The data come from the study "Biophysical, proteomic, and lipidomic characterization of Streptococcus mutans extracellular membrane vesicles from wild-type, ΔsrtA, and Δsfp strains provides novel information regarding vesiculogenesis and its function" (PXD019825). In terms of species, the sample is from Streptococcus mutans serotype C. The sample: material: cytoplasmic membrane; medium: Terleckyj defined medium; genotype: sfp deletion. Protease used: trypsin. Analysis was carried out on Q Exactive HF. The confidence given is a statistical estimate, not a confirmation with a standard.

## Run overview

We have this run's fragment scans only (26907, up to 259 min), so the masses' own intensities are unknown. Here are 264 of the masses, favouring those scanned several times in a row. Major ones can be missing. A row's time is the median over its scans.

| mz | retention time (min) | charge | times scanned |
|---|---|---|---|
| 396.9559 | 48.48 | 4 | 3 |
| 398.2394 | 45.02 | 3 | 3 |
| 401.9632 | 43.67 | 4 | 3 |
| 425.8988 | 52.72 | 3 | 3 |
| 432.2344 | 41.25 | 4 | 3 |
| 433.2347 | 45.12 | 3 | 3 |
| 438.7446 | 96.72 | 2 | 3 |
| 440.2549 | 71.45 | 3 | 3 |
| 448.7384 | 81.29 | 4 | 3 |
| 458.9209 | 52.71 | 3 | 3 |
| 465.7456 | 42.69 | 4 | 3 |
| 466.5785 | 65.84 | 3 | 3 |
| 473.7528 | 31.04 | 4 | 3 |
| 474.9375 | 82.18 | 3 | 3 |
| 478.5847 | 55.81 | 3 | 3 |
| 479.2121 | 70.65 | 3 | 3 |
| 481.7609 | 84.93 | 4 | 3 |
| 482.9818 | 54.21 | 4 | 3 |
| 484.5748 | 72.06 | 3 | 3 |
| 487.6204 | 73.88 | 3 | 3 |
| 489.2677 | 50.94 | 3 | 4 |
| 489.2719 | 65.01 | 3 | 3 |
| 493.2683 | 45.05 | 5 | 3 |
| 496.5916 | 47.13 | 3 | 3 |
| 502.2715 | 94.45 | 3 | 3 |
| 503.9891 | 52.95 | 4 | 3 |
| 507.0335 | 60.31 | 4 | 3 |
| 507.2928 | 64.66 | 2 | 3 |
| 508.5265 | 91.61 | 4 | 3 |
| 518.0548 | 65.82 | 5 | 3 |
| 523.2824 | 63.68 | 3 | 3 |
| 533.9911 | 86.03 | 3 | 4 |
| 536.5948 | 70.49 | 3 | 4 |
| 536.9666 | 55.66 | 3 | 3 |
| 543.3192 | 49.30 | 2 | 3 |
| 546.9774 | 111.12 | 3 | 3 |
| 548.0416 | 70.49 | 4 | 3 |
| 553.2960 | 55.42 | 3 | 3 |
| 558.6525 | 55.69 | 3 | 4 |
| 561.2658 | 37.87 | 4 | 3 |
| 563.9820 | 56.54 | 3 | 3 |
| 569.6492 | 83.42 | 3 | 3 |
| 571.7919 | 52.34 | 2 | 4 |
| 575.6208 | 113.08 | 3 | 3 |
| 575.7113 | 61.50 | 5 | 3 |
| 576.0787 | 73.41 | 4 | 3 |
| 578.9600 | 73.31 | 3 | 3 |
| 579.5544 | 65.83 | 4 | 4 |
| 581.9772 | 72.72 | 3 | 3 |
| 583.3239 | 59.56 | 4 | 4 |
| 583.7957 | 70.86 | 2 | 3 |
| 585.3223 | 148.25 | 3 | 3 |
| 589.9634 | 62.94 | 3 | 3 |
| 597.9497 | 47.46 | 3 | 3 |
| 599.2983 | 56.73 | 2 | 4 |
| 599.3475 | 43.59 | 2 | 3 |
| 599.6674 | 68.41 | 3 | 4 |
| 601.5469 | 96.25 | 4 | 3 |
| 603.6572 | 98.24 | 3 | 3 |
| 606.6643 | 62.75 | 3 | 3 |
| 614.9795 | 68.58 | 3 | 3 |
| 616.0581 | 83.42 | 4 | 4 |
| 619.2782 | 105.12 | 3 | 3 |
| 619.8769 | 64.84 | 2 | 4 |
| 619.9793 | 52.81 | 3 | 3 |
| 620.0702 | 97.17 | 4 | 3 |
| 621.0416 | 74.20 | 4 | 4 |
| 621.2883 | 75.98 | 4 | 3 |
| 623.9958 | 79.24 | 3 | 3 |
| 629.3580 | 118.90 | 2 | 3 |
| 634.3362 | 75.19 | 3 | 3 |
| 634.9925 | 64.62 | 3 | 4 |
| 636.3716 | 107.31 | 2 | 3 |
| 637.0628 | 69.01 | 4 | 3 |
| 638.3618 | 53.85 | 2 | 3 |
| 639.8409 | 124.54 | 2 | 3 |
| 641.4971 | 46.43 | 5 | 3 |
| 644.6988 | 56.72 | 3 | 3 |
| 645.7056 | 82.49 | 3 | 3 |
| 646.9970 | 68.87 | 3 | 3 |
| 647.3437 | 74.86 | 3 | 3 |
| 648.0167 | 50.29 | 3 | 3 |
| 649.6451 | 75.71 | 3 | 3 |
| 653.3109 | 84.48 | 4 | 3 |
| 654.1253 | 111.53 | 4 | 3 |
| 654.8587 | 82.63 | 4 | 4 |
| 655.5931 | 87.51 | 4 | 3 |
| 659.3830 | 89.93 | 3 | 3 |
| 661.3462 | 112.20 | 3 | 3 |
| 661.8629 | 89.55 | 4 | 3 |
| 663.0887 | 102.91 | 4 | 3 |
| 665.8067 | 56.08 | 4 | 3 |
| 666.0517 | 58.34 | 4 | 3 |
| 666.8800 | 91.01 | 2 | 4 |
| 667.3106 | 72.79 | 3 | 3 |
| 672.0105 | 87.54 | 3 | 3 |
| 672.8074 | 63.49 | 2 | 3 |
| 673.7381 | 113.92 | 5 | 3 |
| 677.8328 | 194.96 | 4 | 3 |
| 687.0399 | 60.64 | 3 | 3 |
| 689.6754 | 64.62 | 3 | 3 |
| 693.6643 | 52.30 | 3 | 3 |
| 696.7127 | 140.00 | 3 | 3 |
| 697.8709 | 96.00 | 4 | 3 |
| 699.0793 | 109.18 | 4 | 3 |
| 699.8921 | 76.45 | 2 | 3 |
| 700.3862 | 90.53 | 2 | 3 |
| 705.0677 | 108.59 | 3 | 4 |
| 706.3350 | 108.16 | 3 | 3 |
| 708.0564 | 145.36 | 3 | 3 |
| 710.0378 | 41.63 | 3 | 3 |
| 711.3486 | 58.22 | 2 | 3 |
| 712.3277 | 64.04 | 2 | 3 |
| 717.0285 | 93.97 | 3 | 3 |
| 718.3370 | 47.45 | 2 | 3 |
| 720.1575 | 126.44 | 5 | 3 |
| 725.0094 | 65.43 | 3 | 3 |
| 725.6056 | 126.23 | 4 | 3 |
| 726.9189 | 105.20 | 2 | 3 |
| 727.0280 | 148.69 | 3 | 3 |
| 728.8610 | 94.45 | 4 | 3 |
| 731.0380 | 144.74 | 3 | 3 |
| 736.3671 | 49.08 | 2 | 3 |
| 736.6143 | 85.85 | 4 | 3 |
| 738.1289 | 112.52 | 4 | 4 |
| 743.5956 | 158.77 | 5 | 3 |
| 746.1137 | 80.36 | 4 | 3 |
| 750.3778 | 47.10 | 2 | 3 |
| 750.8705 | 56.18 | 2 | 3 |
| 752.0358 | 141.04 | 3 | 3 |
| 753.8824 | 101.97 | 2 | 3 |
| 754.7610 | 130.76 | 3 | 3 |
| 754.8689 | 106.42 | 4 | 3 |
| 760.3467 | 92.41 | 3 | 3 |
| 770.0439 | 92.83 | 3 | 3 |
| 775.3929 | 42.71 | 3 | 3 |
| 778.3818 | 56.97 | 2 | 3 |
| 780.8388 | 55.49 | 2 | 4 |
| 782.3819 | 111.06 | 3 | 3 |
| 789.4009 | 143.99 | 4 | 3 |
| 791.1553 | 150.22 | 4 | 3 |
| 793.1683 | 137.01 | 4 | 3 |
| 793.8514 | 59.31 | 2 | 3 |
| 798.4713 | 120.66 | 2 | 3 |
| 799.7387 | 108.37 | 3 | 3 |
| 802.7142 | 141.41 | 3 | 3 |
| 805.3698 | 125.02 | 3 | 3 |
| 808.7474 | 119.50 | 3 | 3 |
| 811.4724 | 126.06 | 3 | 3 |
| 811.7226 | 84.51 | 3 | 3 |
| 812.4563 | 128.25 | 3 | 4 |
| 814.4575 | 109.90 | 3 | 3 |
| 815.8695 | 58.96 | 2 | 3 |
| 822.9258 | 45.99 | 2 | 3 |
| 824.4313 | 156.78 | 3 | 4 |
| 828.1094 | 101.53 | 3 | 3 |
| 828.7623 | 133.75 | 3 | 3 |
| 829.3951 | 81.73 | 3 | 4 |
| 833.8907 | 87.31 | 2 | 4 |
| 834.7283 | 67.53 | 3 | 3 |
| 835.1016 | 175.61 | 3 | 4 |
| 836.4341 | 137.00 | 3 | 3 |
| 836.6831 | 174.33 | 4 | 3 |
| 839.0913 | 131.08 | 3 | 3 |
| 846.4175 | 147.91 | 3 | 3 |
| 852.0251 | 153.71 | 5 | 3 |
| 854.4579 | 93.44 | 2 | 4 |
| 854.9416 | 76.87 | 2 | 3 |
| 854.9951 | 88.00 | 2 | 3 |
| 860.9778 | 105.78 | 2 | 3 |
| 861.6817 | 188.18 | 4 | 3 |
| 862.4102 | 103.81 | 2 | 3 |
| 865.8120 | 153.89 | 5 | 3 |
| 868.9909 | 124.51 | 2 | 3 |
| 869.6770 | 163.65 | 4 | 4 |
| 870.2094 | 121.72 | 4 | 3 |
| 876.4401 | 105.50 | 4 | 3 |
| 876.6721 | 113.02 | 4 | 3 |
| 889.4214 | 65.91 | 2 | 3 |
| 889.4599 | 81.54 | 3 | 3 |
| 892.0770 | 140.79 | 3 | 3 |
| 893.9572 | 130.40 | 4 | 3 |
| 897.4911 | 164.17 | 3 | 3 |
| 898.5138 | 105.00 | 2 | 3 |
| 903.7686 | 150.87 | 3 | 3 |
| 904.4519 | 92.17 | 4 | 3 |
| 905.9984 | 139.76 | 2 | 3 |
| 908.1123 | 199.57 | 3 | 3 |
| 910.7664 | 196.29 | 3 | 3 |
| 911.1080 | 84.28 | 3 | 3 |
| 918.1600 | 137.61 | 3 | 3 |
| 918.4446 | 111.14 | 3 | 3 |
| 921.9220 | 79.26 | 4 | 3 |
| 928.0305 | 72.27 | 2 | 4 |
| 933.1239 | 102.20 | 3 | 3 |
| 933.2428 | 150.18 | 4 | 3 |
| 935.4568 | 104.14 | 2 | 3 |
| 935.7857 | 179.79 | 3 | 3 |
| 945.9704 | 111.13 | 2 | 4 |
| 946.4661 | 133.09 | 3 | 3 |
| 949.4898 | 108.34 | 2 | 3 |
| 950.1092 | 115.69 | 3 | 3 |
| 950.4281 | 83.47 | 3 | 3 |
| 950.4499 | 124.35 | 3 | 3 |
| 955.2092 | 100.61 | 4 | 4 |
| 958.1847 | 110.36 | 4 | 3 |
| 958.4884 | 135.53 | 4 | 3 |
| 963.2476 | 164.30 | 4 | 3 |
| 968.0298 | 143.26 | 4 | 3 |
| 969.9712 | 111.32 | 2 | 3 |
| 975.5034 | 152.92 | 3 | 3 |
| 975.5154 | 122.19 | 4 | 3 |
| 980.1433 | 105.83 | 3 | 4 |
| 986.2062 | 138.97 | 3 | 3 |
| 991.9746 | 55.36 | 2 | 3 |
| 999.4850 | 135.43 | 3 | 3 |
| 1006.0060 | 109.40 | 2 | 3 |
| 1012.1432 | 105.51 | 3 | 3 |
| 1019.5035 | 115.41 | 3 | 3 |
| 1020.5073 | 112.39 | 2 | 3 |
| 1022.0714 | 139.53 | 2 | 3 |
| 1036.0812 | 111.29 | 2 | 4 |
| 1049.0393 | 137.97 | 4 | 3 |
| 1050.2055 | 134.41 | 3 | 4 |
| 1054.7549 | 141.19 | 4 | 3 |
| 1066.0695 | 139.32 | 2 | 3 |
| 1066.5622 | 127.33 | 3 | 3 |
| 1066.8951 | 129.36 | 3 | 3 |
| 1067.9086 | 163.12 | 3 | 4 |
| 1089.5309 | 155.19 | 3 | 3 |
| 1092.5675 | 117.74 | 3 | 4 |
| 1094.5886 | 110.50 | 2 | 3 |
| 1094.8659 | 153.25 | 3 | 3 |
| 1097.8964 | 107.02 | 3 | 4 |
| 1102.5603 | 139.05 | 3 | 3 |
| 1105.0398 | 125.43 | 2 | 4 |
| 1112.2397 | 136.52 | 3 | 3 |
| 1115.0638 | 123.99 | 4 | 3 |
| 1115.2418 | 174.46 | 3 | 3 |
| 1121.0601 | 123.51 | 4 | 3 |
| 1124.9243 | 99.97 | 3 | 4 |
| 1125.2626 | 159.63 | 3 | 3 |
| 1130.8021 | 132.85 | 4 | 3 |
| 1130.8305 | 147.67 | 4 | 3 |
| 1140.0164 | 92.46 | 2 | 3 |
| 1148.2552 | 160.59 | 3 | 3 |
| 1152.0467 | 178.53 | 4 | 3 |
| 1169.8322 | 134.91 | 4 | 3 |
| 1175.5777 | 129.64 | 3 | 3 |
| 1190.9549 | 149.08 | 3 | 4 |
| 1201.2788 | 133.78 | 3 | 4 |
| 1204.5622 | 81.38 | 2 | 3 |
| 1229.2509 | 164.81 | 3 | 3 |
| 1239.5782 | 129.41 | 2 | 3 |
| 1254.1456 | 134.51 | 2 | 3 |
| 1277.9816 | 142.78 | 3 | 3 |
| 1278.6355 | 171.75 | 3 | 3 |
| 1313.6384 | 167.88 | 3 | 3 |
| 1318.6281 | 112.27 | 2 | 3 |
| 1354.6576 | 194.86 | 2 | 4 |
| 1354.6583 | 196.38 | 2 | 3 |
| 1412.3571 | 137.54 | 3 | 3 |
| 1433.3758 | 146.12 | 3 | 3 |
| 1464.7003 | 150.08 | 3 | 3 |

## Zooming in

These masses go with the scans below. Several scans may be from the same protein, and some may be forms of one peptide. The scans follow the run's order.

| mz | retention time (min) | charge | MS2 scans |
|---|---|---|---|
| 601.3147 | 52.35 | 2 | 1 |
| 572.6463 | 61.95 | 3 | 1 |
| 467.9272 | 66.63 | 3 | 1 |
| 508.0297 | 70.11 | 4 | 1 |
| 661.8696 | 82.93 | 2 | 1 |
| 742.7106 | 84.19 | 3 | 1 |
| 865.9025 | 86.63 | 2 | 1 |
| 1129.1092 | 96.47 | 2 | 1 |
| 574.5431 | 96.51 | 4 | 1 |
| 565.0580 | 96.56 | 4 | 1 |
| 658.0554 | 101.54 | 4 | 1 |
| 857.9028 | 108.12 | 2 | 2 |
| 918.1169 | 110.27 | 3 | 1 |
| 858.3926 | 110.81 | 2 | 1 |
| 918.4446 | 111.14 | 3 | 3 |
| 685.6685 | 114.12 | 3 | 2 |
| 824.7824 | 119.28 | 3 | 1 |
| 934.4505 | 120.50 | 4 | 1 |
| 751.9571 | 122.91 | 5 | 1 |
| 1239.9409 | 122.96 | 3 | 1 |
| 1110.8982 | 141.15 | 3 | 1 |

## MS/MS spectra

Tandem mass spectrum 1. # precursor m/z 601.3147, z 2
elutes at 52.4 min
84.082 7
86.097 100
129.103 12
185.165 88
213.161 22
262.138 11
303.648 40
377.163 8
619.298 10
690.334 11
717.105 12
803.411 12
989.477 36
Candidates, best first:
1. LVGEIAEIDDK [90%]
From: DUF2969 domain-containing protein (IGS65_002290, A0AAX1K484)
Matched peaks: y2 +DK 262.14, y3 +D 377.16, y5 +EI 619.30, y6 +A 690.33, y7 +I 803.41, y9 +GE 989.48, b2 +LV 213.16, y1-18 129.10, a2 185.17, K-17 immonium 84.08, L/I immonium 86.10

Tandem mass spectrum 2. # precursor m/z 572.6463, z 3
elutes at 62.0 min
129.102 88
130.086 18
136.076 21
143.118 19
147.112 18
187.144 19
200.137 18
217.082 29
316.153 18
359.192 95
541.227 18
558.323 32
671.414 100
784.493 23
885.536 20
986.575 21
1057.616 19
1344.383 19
Candidates, best first:
1. QDVSEVATTILAKPDK with an M+1 precursor [99%]
From: NAD(P)-binding domain-containing protein (SMU_796, Q8DUU7)
Matched peaks: y1 +K 147.11, y3 +PD 359.19, y5 +AK 558.32, y6 +L 671.41, y7 +I 784.49, y8 +T 885.54, y9 +T 986.58, y10 +A 1057.62, y1-18 129.10, y1-17 130.09, b5-18 541.23, AK internal 200.14, SE internal 217.08

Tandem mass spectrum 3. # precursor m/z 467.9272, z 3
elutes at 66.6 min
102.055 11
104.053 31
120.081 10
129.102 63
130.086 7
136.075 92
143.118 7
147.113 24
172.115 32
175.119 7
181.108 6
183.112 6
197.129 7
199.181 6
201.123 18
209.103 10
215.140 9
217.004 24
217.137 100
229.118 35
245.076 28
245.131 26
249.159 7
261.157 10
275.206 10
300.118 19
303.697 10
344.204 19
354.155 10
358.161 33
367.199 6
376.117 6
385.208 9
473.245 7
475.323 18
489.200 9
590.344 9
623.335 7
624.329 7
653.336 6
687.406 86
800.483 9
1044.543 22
Candidates, best first:
1. MIIDEIPDSLKK [99%]
From: NCS2 family permease (IGS65_005830, A0AAX1K1M6)
Matched peaks: y1 +K 147.11, y2 +K 275.21, y4 +SL 475.32, y5 +D 590.34, y6 +P 687.41, y6^2 344.20, y7 +I 800.48, y9 +DE 1044.54, b2 +MI 245.13, b4 +ID 473.25, y1-18 129.10, y1-17 130.09, a2 217.14, SL-18 internal 183.11, SL internal 201.12, ID internal 229.12, DE internal 245.08, PDS internal 300.12, IDE internal 358.16, E immonium 102.06, M immonium 104.05

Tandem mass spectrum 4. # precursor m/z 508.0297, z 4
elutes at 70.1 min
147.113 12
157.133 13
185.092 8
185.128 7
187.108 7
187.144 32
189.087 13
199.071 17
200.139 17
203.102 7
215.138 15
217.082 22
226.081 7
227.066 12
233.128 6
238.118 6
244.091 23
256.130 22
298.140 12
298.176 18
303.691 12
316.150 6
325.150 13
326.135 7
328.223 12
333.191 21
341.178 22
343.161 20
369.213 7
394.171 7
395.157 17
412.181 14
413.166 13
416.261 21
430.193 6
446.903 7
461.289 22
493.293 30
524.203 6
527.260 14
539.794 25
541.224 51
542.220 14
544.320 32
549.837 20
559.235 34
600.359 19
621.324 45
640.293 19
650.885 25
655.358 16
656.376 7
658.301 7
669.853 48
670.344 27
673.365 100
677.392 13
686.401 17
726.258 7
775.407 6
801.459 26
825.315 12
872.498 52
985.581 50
Candidates, best first:
1. QDVSEVATTILAKPDKWK [99%]
From: NAD(P)-binding domain-containing protein (SMU_796, Q8DUU7)
Matched peaks: y1 +K 147.11, y2 +W 333.19, y3 +K 461.29, y5 +PD 673.37, y6 +K 801.46, y7 +A 872.50, y8 +L 985.58, y8^2 493.29, y9^2 +I 549.84, y10^2 +T 600.36, y11^2 +T 650.89, y12^2 +A 686.40, b2 +QD 244.09, b3 +V 343.16, b4 +S 430.19, b5 +E 559.24, b6 +V 658.30, y5-18 655.36, y12-18^2 677.39, b2-18 226.08, b2-17 227.07, b3-18 325.15, b3-17 326.14, b4-18 412.18, b4-17 413.17, b5-18 541.22, b6-18 640.29, LA-28 internal 157.13, TT-18 internal 185.09, LA internal 185.13, VS internal 187.11, TI-28 internal 187.14, SE-28 internal 189.09, SE-18 internal 199.07, AK internal 200.14, TT internal 203.10, TI internal 215.14, SE internal 217.08, VSE-18 internal 298.14, VSE internal 316.15, TIL internal 328.22, KPD internal 341.18, PDKW internal 527.26

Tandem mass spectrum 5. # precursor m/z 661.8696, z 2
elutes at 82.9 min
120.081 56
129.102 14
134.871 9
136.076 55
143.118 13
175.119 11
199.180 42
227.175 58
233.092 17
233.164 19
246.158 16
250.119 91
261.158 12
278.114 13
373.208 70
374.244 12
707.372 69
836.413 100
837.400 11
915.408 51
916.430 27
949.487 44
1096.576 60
Candidates, best first:
1. LLFLEGSSLTSR [90%]
From: ATP-grasp domain-containing protein (IGS65_007910, A0AAX1K1I8)
Matched peaks: y1 +R 175.12, y7 707.37, y8 +E 836.41, y9 +L 949.49, y10 +F 1096.58, b2 +LL 227.18, b3 +F 374.24, a2 199.18, LF-28 internal 233.16, LF internal 261.16, F immonium 120.08

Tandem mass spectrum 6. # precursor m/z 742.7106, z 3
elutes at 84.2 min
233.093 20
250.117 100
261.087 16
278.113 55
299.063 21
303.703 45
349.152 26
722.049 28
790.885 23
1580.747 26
Candidates, best first:
1. NYAAILPTHEEGWLLANGEK [60%]
From: ATP-grasp domain-containing protein (IGS65_007910, A0AAX1K1I8), if the peptide is right
Matched peaks: y14 1580.75, y14^2 790.89, b2 +NY 278.11, b3 +A 349.15, b2-17 261.09, a2 250.12

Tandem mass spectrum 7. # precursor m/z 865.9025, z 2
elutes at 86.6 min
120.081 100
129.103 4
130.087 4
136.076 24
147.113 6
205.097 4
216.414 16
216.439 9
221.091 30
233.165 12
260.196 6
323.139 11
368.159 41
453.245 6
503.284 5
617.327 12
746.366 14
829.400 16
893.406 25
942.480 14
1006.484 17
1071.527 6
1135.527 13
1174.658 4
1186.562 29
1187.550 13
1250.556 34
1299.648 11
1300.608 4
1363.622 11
Candidates, best first:
1. YGFIDEIM[Oxidation]ENNELK [99%]
From: ATP-dependent Clp protease proteolytic subunit (clpP, Q8DST7)
Matched peaks: y1 +K 147.11, y2 +L 260.20, y4 +NE 503.28, y5 +N 617.33, y6 +E 746.37, y7 +M[Oxidation] 893.41, y8 +I 1006.48, y9 +E 1135.53, y10 +D 1250.56, y11 +I 1363.62, b2 +YG 221.09, b3 +F 368.16, y1-18 129.10, y1-17 130.09, y7-64 829.40, y8-64 942.48, y9-64 1071.53, y10-64 1186.56, y11-64 1299.65, GF internal 205.10, F immonium 120.08, Y immonium 136.08

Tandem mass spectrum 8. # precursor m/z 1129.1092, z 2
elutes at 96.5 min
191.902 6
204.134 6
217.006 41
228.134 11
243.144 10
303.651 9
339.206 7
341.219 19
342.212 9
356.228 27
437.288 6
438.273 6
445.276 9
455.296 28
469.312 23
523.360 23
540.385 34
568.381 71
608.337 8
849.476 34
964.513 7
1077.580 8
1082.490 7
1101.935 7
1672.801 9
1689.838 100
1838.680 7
Candidates, best first:
1. KNILVPEAAEDLDGLAYLQGK [99%]
From: Glucose-6-phosphate isomerase (pgi, Q9X670)
Matched peaks: y2 +GK 204.13, y4 +LQ 445.28, y5 +Y 608.34, y8 +GLA 849.48, y9 +D 964.51, y10 +L 1077.58, y16 1689.84, b2 +KN 243.14, b3 +I 356.23, b4 +L 469.31, b5 +V 568.38, y16-17 1672.80, b3-17 339.21, a5 540.39, NI internal 228.13, NIL internal 341.22

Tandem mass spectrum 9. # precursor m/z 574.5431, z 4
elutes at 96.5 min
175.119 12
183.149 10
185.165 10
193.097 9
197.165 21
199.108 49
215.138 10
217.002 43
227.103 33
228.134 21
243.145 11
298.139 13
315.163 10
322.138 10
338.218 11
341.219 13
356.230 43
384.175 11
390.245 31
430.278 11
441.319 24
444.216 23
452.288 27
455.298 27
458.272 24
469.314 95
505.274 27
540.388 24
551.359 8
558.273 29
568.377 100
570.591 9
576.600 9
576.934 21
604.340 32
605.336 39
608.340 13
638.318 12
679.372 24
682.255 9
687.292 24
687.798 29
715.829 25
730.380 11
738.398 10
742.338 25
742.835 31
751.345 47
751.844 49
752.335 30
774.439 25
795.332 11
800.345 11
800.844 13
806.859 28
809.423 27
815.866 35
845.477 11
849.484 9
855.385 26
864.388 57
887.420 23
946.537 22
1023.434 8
Against scan 8, this peptide measures about 37.94 Da heavier. Shared peaks include scan 8's b2, b3, b4, b5, y5 and y8.
Candidates, best first:
1. KNILVPEAAEDLDGLAYLQGK + a calcium ion in place of two protons (+37.947 Da) (site open) [90%]
From: Glucose-6-phosphate isomerase (pgi, Q9X670)
Matched peaks: y5 608.34, y6 +A 679.37, y8 +GL 849.48, y10^2 +LD[Cation:Ca] 558.27, y13^2 +AED 715.83, y14^2 +A 751.35, y15^2 +E 815.87, y16^2 +P 864.39, b2 +KN 243.15, b3 +I 356.23, b4 +L 469.31, b5 +V 568.38, y3-17 315.16, y14-18^2 742.34, y14-17^2 742.84, y15-18^2 806.86, y16-18^2 855.39, b3-18 338.22, b4-17 452.29, b5-17 551.36, a4 441.32, a5 540.39, PE-28 internal 199.11, PE internal 227.10, NI internal 228.13, PEA internal 298.14, NIL internal 341.22, y14^2 isotope 751.84

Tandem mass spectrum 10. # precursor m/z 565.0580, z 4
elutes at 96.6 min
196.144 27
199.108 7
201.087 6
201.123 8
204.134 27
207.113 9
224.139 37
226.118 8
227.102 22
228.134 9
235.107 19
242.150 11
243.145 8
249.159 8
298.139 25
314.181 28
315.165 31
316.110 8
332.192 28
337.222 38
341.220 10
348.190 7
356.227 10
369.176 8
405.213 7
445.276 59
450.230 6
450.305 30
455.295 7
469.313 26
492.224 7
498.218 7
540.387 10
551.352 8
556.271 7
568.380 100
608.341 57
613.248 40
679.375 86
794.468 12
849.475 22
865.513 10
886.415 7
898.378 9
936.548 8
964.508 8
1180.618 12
Same neutral mass as scan 8, in a different charge state and at about the same time. Shared peaks include that scan's b3, b4, b5, y2, y4, y5, y8 and y9.
Candidates, best first:
1. KNILVPEAAEDLDGLAYLQGK [99%]
From: Glucose-6-phosphate isomerase (pgi, Q9X670)
Matched peaks: y2 +GK 204.13, y3 +Q 332.19, y4 +L 445.28, y5 +Y 608.34, y6 +A 679.38, y8 +GL 849.48, y9 +D 964.51, b2 +KN 243.15, b3 +I 356.23, b4 +L 469.31, b5 +V 568.38, b7 +PE 794.47, b8 +A 865.51, b9 +A 936.55, b11 +ED 1180.62, y3-18 314.18, y3-17 315.17, b2-17 226.12, b5-17 551.35, a5 540.39, PE-28 internal 199.11, EA internal 201.09, AY-28 internal 207.11, PE internal 227.10, NI internal 228.13, AY internal 235.11, LQ internal 242.15, PEA internal 298.14, AED internal 316.11, NIL internal 341.22, LAY internal 348.19, PEAA internal 369.18, YLQ internal 405.21, PEAAE internal 498.22, PEAAED internal 613.25

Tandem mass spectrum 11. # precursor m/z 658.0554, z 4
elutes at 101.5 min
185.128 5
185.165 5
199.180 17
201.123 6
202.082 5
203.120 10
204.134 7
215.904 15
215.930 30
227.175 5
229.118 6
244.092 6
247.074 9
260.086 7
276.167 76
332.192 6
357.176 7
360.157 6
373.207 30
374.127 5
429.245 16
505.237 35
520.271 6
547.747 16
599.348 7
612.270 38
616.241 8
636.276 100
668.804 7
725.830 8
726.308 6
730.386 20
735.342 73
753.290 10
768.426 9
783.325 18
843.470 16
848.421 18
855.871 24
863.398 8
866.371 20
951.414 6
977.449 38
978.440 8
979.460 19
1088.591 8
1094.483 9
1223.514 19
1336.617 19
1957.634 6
Candidates, best first:
1. DTHFDHIIDELNSGDALVMNDTR with an M+1 precursor [98%]
From: S-adenosylmethionine:tRNA ribosyltransferase-isomerase (queA, Q8DV72)
Matched peaks: y2 +TR 276.17, y4 +ND 505.24, y5 +M 636.28, y6 +V 735.34, y7 +L 848.42, b5 616.24, b6 +H 753.29, b7 +I 866.37, b8 +I 979.46, b9 +D 1094.48, b9^2 547.75, b10 +E 1223.51, b10^2 612.27, b11 +L 1336.62, b11^2 668.80, b12^2 +N 725.83, AL internal 185.13, II-28 internal 199.18, ID-28 internal 201.12, NS internal 202.08, II internal 227.18, ID internal 229.12, GDA internal 244.09, SGD internal 260.09, ELN internal 357.18, NSGD internal 374.13

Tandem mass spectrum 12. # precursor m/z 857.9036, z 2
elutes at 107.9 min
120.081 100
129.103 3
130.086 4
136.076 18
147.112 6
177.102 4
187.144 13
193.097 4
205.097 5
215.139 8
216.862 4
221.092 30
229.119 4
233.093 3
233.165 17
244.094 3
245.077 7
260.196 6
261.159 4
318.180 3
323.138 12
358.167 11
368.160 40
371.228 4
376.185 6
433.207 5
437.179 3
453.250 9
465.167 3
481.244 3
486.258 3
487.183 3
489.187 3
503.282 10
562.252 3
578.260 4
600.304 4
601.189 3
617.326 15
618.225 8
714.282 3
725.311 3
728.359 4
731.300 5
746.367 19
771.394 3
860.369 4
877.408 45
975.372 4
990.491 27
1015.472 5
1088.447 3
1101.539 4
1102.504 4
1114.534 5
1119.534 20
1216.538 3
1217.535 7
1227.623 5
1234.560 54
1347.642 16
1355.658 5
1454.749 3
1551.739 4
Against scan 7, this peptide measures about 16.00 Da lighter. Recurring here: that scan's b2, b3, y1, y2, y4, y5 and y6. Moved by the same mass: that scan's y7 to 877.41, y8 to 990.49, y9 to 1119.53, y10 to 1234.56, y11 to 1347.64.
Candidates, best first:
1. YGFIDEIMENNELK [99%]
From: ATP-dependent Clp protease proteolytic subunit (clpP, Q8DST7)
Matched peaks: y1 +K 147.11, y2 +L 260.20, y4 +NE 503.28, y5 +N 617.33, y6 +E 746.37, y7 +M 877.41, y8 +I 990.49, y9 +E 1119.53, y10 +D 1234.56, y11 +I 1347.64, y13 +GF 1551.74, b2 +YG 221.09, b3 +F 368.16, b4 +I 481.24, b6 +DE 725.31, y1-18 129.10, y1-17 130.09, y3-18 371.23, y4-17 486.26, y5-17 600.30, y6-18 728.36, y9-17 1102.50, y10-17 1217.54, b5-18 578.26, a2 193.10, a4 453.25, GF-28 internal 177.10, GF internal 205.10, ID internal 229.12, FI-28 internal 233.17, EN internal 244.09, DE internal 245.08, FI internal 261.16, GFI internal 318.18, FID internal 376.19, GFID internal 433.21, F immonium 120.08, Y immonium 136.08
Probable co-eluting peptide: TLASFGLDENAVQLVEDTSHEVAK/3 at m/z 858.43, with b2 215.14, y7 771.39, y9 1015.47, y10 1114.53, y11 1227.62, y13 1454.75

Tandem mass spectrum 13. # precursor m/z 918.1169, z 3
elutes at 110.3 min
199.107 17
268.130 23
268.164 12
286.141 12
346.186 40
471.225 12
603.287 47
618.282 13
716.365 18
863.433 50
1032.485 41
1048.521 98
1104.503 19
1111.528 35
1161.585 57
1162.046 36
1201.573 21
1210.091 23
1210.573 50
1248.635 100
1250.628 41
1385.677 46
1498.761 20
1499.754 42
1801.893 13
Candidates, best first:
1. GIYPTSANFSTDLHSLGQFIQEGNR [90%]
From: Glucose-6-phosphate isomerase (pgi, Q9X670)
Matched peaks: y3 +GNR 346.19, y5 +QE 603.29, y6 +I 716.37, y7 +F 863.43, y9 +GQ 1048.52, y10 +L 1161.59, y11 +S 1248.64, y12 +H 1385.68, y13 +L 1498.76, y16 +STD 1801.89, y22^2 1210.09, y22-17^2 1201.57, PT internal 199.11, PTS-18 internal 268.13, PTS internal 286.14

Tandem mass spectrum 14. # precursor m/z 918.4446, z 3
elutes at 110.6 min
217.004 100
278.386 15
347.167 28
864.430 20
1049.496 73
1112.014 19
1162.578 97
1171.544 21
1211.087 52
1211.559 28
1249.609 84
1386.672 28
Compared with scan 13, the neutral mass is about 0.98 Da heavier. Moved by the same mass: that scan's y3 to 347.17, y7 to 864.43, y9 to 1049.50, y10 to 1162.58, y11 to 1249.61.
Candidates, best first:
1. GIYPTSANFSTDLHSLGQFIQEGN[Deamidated]R [85%]
From: Glucose-6-phosphate isomerase (pgi, Q9X670)
Matched peaks: y3 +GN[Deamidated]R 347.17, y7 864.43, y9 +GQ 1049.50, y10 +L 1162.58, y11 +S 1249.61, y12 +H 1386.67

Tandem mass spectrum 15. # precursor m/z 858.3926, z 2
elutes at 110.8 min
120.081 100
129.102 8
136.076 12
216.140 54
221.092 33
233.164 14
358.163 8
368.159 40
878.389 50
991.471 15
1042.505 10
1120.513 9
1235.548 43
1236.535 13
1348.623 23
Candidates, best first:
1. YGFIDEIMENN[Deamidated]ELK [45%]
2. YGFIDEIMEN[Deamidated]NELK [40%]
From: ATP-dependent Clp protease proteolytic subunit (clpP, Q8DST7)
Matched peaks under the best match: y7 878.39, y8 +I 991.47, y9 +E 1120.51, y10 +D 1235.55, y11 +I 1348.62, b2 +YG 221.09, b3 +F 368.16, y1-18 129.10, F immonium 120.08, Y immonium 136.08

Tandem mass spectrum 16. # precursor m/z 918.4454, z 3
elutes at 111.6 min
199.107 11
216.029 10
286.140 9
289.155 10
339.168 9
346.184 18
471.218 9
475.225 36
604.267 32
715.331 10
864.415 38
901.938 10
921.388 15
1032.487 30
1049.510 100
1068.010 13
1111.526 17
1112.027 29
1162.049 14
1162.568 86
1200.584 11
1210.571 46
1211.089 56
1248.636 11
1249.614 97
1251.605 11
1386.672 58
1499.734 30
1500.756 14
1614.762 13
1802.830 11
Same precursor as scan 14. A modification may sit on another residue here, which would move the fragments between the two sites. Shared peaks include that scan's y7, y9, y10, y11 and y12.
Candidates, best first:
1. GIYPTSANFSTDLHSLGQFIQ[Deamidated]EGNR [99%]
From: Glucose-6-phosphate isomerase (pgi, Q9X670)
Matched peaks: y3 +GNR 346.18, y4 +E 475.23, y5 +Q[Deamidated] 604.27, y7 +FI 864.42, y9 +GQ 1049.51, y10 +L 1162.57, y11 +S 1249.61, y12 +H 1386.67, y13 +L 1499.73, y14 +D 1614.76, y16^2 +ST 901.94, y18^2 +NF 1032.49, y19^2 +A 1068.01, y20^2 +S 1111.53, y21^2 +T 1162.05, y22^2 +P 1210.57, PT internal 199.11, PTS internal 286.14, PTSAN internal 471.22, y20^2 isotope 1112.03

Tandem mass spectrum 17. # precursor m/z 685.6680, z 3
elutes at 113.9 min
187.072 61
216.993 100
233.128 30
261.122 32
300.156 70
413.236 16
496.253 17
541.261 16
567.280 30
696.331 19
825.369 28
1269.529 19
Candidates, best first:
1. GEIIPYIDESIEEAYASR [90%]
From: NAD(P)-binding domain-containing protein (SMU_796, Q8DUU7)
Matched peaks: y4 496.25, y5 +A 567.28, y6 +E 696.33, y7 +E 825.37, b2 +GE 187.07, b3 +I 300.16, b4 +I 413.24, PY-28 internal 233.13, PY internal 261.12

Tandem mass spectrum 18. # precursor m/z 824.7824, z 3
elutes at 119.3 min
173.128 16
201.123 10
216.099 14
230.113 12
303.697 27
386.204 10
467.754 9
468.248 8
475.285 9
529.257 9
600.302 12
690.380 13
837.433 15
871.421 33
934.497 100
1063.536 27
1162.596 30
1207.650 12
Candidates, best first:
1. SAAADLAIINTGLVVEPFSQNLTK [90%]
From: Metallophosphoesterase (IGS65_005325, A0AAX1K0Q8)
Matched peaks: y4 475.29, y6 +SQ 690.38, y7 +F 837.43, y8 +P 934.50, y8^2 467.75, y9 +E 1063.54, y10 +V 1162.60, b3 +SAA 230.11, b6 +ADL 529.26, b7 +A 600.30, NT internal 216.10, INTG internal 386.20

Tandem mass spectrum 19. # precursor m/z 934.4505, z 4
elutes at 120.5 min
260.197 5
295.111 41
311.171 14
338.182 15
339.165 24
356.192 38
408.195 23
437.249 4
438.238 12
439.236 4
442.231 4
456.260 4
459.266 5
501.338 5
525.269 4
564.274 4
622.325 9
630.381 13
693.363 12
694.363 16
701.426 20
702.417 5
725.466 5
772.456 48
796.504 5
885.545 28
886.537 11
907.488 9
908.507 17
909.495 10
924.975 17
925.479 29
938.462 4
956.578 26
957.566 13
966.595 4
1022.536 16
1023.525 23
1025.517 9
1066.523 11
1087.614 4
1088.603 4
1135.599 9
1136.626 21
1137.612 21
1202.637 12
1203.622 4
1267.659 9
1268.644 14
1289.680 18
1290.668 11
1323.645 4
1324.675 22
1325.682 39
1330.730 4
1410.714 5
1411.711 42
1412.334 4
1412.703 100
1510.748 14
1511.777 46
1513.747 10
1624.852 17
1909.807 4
Candidates, best first:
1. FM[Oxidation]LPN[Deamidated]AEYLIHQPMGGTGGGTQQSDMAIAAEQLLK [45%]
2. FM[Oxidation]LPNAEYLIHQPMGGTGGGTQ[Deamidated]QSDMAIAAEQLLK [10%]
3. FM[Oxidation]LPNAEYLIHQPMGGTGGGTQQSDMAIAAEQLLK with an M+1 precursor [10%]
4. FM[Oxidation]LPNAEYLIHQPMGGTGGGTQQ[Deamidated]SDMAIAAEQLLK [10%]
From: ATP-dependent Clp protease proteolytic subunit (clpP, Q8DST7), if the peptide is right
Matched peaks under the best match: y2 +LK 260.20, y4 +QL 501.34, y5 +E 630.38, y7 +AA 772.46, y8 +I 885.55, y9 +A 956.58, y10 +M 1087.61, y11 +D 1202.64, y12 +S 1289.68, b2 +FM[Oxidation] 295.11, b3 +L 408.20, y29-18^2 1513.75, AEQL internal 442.23

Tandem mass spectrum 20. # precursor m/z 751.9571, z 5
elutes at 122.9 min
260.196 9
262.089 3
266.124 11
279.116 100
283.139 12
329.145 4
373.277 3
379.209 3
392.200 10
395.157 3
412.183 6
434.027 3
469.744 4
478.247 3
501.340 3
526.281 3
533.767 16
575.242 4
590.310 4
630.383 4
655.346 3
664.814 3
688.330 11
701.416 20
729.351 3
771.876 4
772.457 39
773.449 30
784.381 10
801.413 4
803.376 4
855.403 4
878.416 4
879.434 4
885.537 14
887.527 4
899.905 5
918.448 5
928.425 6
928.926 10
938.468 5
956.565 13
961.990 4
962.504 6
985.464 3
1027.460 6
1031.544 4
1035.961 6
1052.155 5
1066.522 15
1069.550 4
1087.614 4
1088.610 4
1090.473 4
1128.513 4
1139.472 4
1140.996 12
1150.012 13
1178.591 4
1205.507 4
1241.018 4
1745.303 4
Candidates, best first:
1. FMLPNAEYLIHQPMGGTGGGTQQSDMAIAAEQLLK + a calcium ion in place of two protons (+37.947 Da) (site open) [90%]
From: ATP-dependent Clp protease proteolytic subunit (clpP, Q8DST7)
Matched peaks: y2 +LK 260.20, y3 +L 373.28, y4 +Q 501.34, y5 +E 630.38, y6 +A 701.42, y7 +A 772.46, y8 +I 885.54, y9 +A 956.57, y10 +M 1087.61, y17^2 899.91, y18^2 +G 928.43, y21^2 +GGT 1035.96, y23^2 +PM 1150.01, y25^3 +HQ 855.40, b2 +FM 279.12, b3 +L 392.20, b7 803.38, y21-17^2 1027.46, y23-18^2 1141.00, HQ internal 266.12, PNA internal 283.14, AEQ internal 329.15, IHQ internal 379.21, PNAE internal 412.18, PNAEY internal 575.24, PNAEYL internal 688.33, y18^2 isotope 928.93, y10 isotope 1088.61

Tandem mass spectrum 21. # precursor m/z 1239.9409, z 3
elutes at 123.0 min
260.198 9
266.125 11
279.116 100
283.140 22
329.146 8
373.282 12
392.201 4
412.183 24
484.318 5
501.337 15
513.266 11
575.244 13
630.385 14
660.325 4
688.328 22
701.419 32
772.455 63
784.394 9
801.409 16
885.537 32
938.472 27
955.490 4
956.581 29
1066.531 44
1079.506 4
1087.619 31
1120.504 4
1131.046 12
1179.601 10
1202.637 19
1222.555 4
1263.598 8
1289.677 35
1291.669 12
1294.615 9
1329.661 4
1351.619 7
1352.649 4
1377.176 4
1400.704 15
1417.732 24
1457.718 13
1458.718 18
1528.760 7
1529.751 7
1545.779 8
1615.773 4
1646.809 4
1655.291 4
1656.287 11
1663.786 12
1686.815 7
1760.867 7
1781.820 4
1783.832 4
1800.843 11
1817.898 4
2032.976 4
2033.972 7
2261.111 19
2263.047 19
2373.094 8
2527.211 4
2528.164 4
Compared with scan 20, this peptide measures about 37.95 Da lighter. Recurring here: scan 20's y3, y4, y5, y6, y7, y8, y9 and y10. Shifted by that mass, divided by the ion's charge: that scan's y23^2 to 1131.05.
Candidates, best first:
1. FMLPNAEYLIHQPMGGTGGGTQQSDMAIAAEQLLK [99%]
From: ATP-dependent Clp protease proteolytic subunit (clpP, Q8DST7)
Matched peaks: y2 +LK 260.20, y3 +L 373.28, y4 +Q 501.34, y5 +E 630.39, y6 +A 701.42, y7 +A 772.46, y8 +I 885.54, y9 +A 956.58, y10 +M 1087.62, y11 +D 1202.64, y12 +S 1289.68, y13 +Q 1417.73, y14 +Q 1545.78, y15 +T 1646.81, y17 +GG 1760.87, y18 +G 1817.90, y21 +GGT 2032.98, y23 +PM 2261.11, y23^2 1131.05, y25^2 +HQ 1263.60, y32^2 1663.79, b2 +FM 279.12, b3 +L 392.20, b9 1079.51, b11 +IH 1329.66, b12 +Q 1457.72, y4-17 484.32, y13-17 1400.70, y14-17 1528.76, y16-17 1686.82, y32-17^2 1655.29, b16-18 1781.82, HQ internal 266.13, PNA internal 283.14, AEQ internal 329.15, PNAE internal 412.18, PNAEY internal 575.24, PNAEYL internal 688.33, b12 isotope 1458.72, y14-17 isotope 1529.75, y21 isotope 2033.97

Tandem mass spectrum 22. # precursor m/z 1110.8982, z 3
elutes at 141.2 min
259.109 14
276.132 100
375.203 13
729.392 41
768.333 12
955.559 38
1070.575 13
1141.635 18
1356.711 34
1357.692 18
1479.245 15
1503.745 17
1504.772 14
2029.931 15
Candidates, best first:
1. FQVTQTELLEIC[Carbamidomethyl]HDIFSQADLLANQQIR [90%]
From: Metallophosphoesterase (IGS65_005325, A0AAX1K0Q8)
Matched peaks: y6 729.39, y8 +LL 955.56, y9 +D 1070.58, y10 +A 1141.64, y12 +SQ 1356.71, b2 +FQ 276.13, b3 +V 375.20, b2-17 259.11

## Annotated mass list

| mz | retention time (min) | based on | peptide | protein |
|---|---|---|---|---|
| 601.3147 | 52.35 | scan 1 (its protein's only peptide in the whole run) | LVGEIAEIDDK | DUF2969 domain-containing protein (A0AAX1K484) (rests on one peptide) |
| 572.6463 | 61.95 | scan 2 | QDVSEVATTILAKPDK with an M+1 precursor | NAD(P)-binding domain-containing protein (Q8DUU7) |
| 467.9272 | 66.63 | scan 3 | MIIDEIPDSLKK | NCS2 family permease (A0AAX1K1M6) |
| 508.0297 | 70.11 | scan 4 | QDVSEVATTILAKPDKWK | NAD(P)-binding domain-containing protein (Q8DUU7) |
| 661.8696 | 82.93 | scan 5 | LLFLEGSSLTSR | ATP-grasp domain-containing protein (A0AAX1K1I8) |
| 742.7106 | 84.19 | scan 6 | NYAAILPTHEEGWLLANGEK (uncertain) | ATP-grasp domain-containing protein (A0AAX1K1I8), if the peptide is right |
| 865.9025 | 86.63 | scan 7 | YGFIDEIM[Oxidation]ENNELK | clpP |
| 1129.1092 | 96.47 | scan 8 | KNILVPEAAEDLDGLAYLQGK | pgi |
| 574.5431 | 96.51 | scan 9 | KNILVPEAAEDLDGLAYLQGK and a calcium ion in place of two protons (+37.947 Da), position not fixed by the fragments | pgi |
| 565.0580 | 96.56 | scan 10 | KNILVPEAAEDLDGLAYLQGK | pgi |
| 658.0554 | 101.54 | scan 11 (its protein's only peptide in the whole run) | DTHFDHIIDELNSGDALVMNDTR with an M+1 precursor | queA (rests on one peptide) |
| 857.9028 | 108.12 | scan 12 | YGFIDEIMENNELK | clpP |
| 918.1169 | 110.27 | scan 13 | GIYPTSANFSTDLHSLGQFIQEGNR | pgi |
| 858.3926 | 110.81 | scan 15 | YGFIDEIMENN[Deamidated]ELK (site uncertain) | clpP |
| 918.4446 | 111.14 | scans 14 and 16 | GIYPTSANFSTDLHSLGQFIQ[Deamidated]EGNR | pgi |
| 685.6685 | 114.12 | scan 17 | GEIIPYIDESIEEAYASR | NAD(P)-binding domain-containing protein (Q8DUU7) |
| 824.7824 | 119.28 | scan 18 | SAAADLAIINTGLVVEPFSQNLTK | Metallophosphoesterase (A0AAX1K0Q8) |
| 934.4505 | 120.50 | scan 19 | FM[Oxidation]LPN[Deamidated]AEYLIHQPMGGTGGGTQQSDMAIAAEQLLK (only a guess) | clpP, if the peptide is right |
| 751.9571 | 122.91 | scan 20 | FMLPNAEYLIHQPMGGTGGGTQQSDMAIAAEQLLK with a calcium ion in place of two protons (+37.947 Da) (unlocalised) | clpP |
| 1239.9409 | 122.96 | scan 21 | FMLPNAEYLIHQPMGGTGGGTQQSDMAIAAEQLLK | clpP |
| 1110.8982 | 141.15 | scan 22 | FQVTQTELLEIC[Carbamidomethyl]HDIFSQADLLANQQIR | Metallophosphoesterase (A0AAX1K0Q8) |

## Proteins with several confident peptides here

- Scans 2, 4 and 17: 3 peptides of NAD(P)-binding domain-containing protein (SMU_796, Q8DUU7). These scans cover residues 166-183 and 209-226 of its 277 residues.
- Scans 7, 12, 15, 20 and 21: 2 peptides of ATP-dependent Clp protease proteolytic subunit (clpP, Q8DST7). These scans cover residues 111-145 and 183-196 of its 196 residues. Scan 19 may belong here too.
- Scans 8, 9, 10, 13, 14 and 16: 2 peptides of Glucose-6-phosphate isomerase (pgi, Q9X670). These scans cover residues 299-323 and 337-357 of its 449 residues.
- Scans 18 and 22: 2 peptides of Metallophosphoesterase (IGS65_005325, A0AAX1K0Q8). These scans cover residues 298-321 and 337-364 of its 443 residues.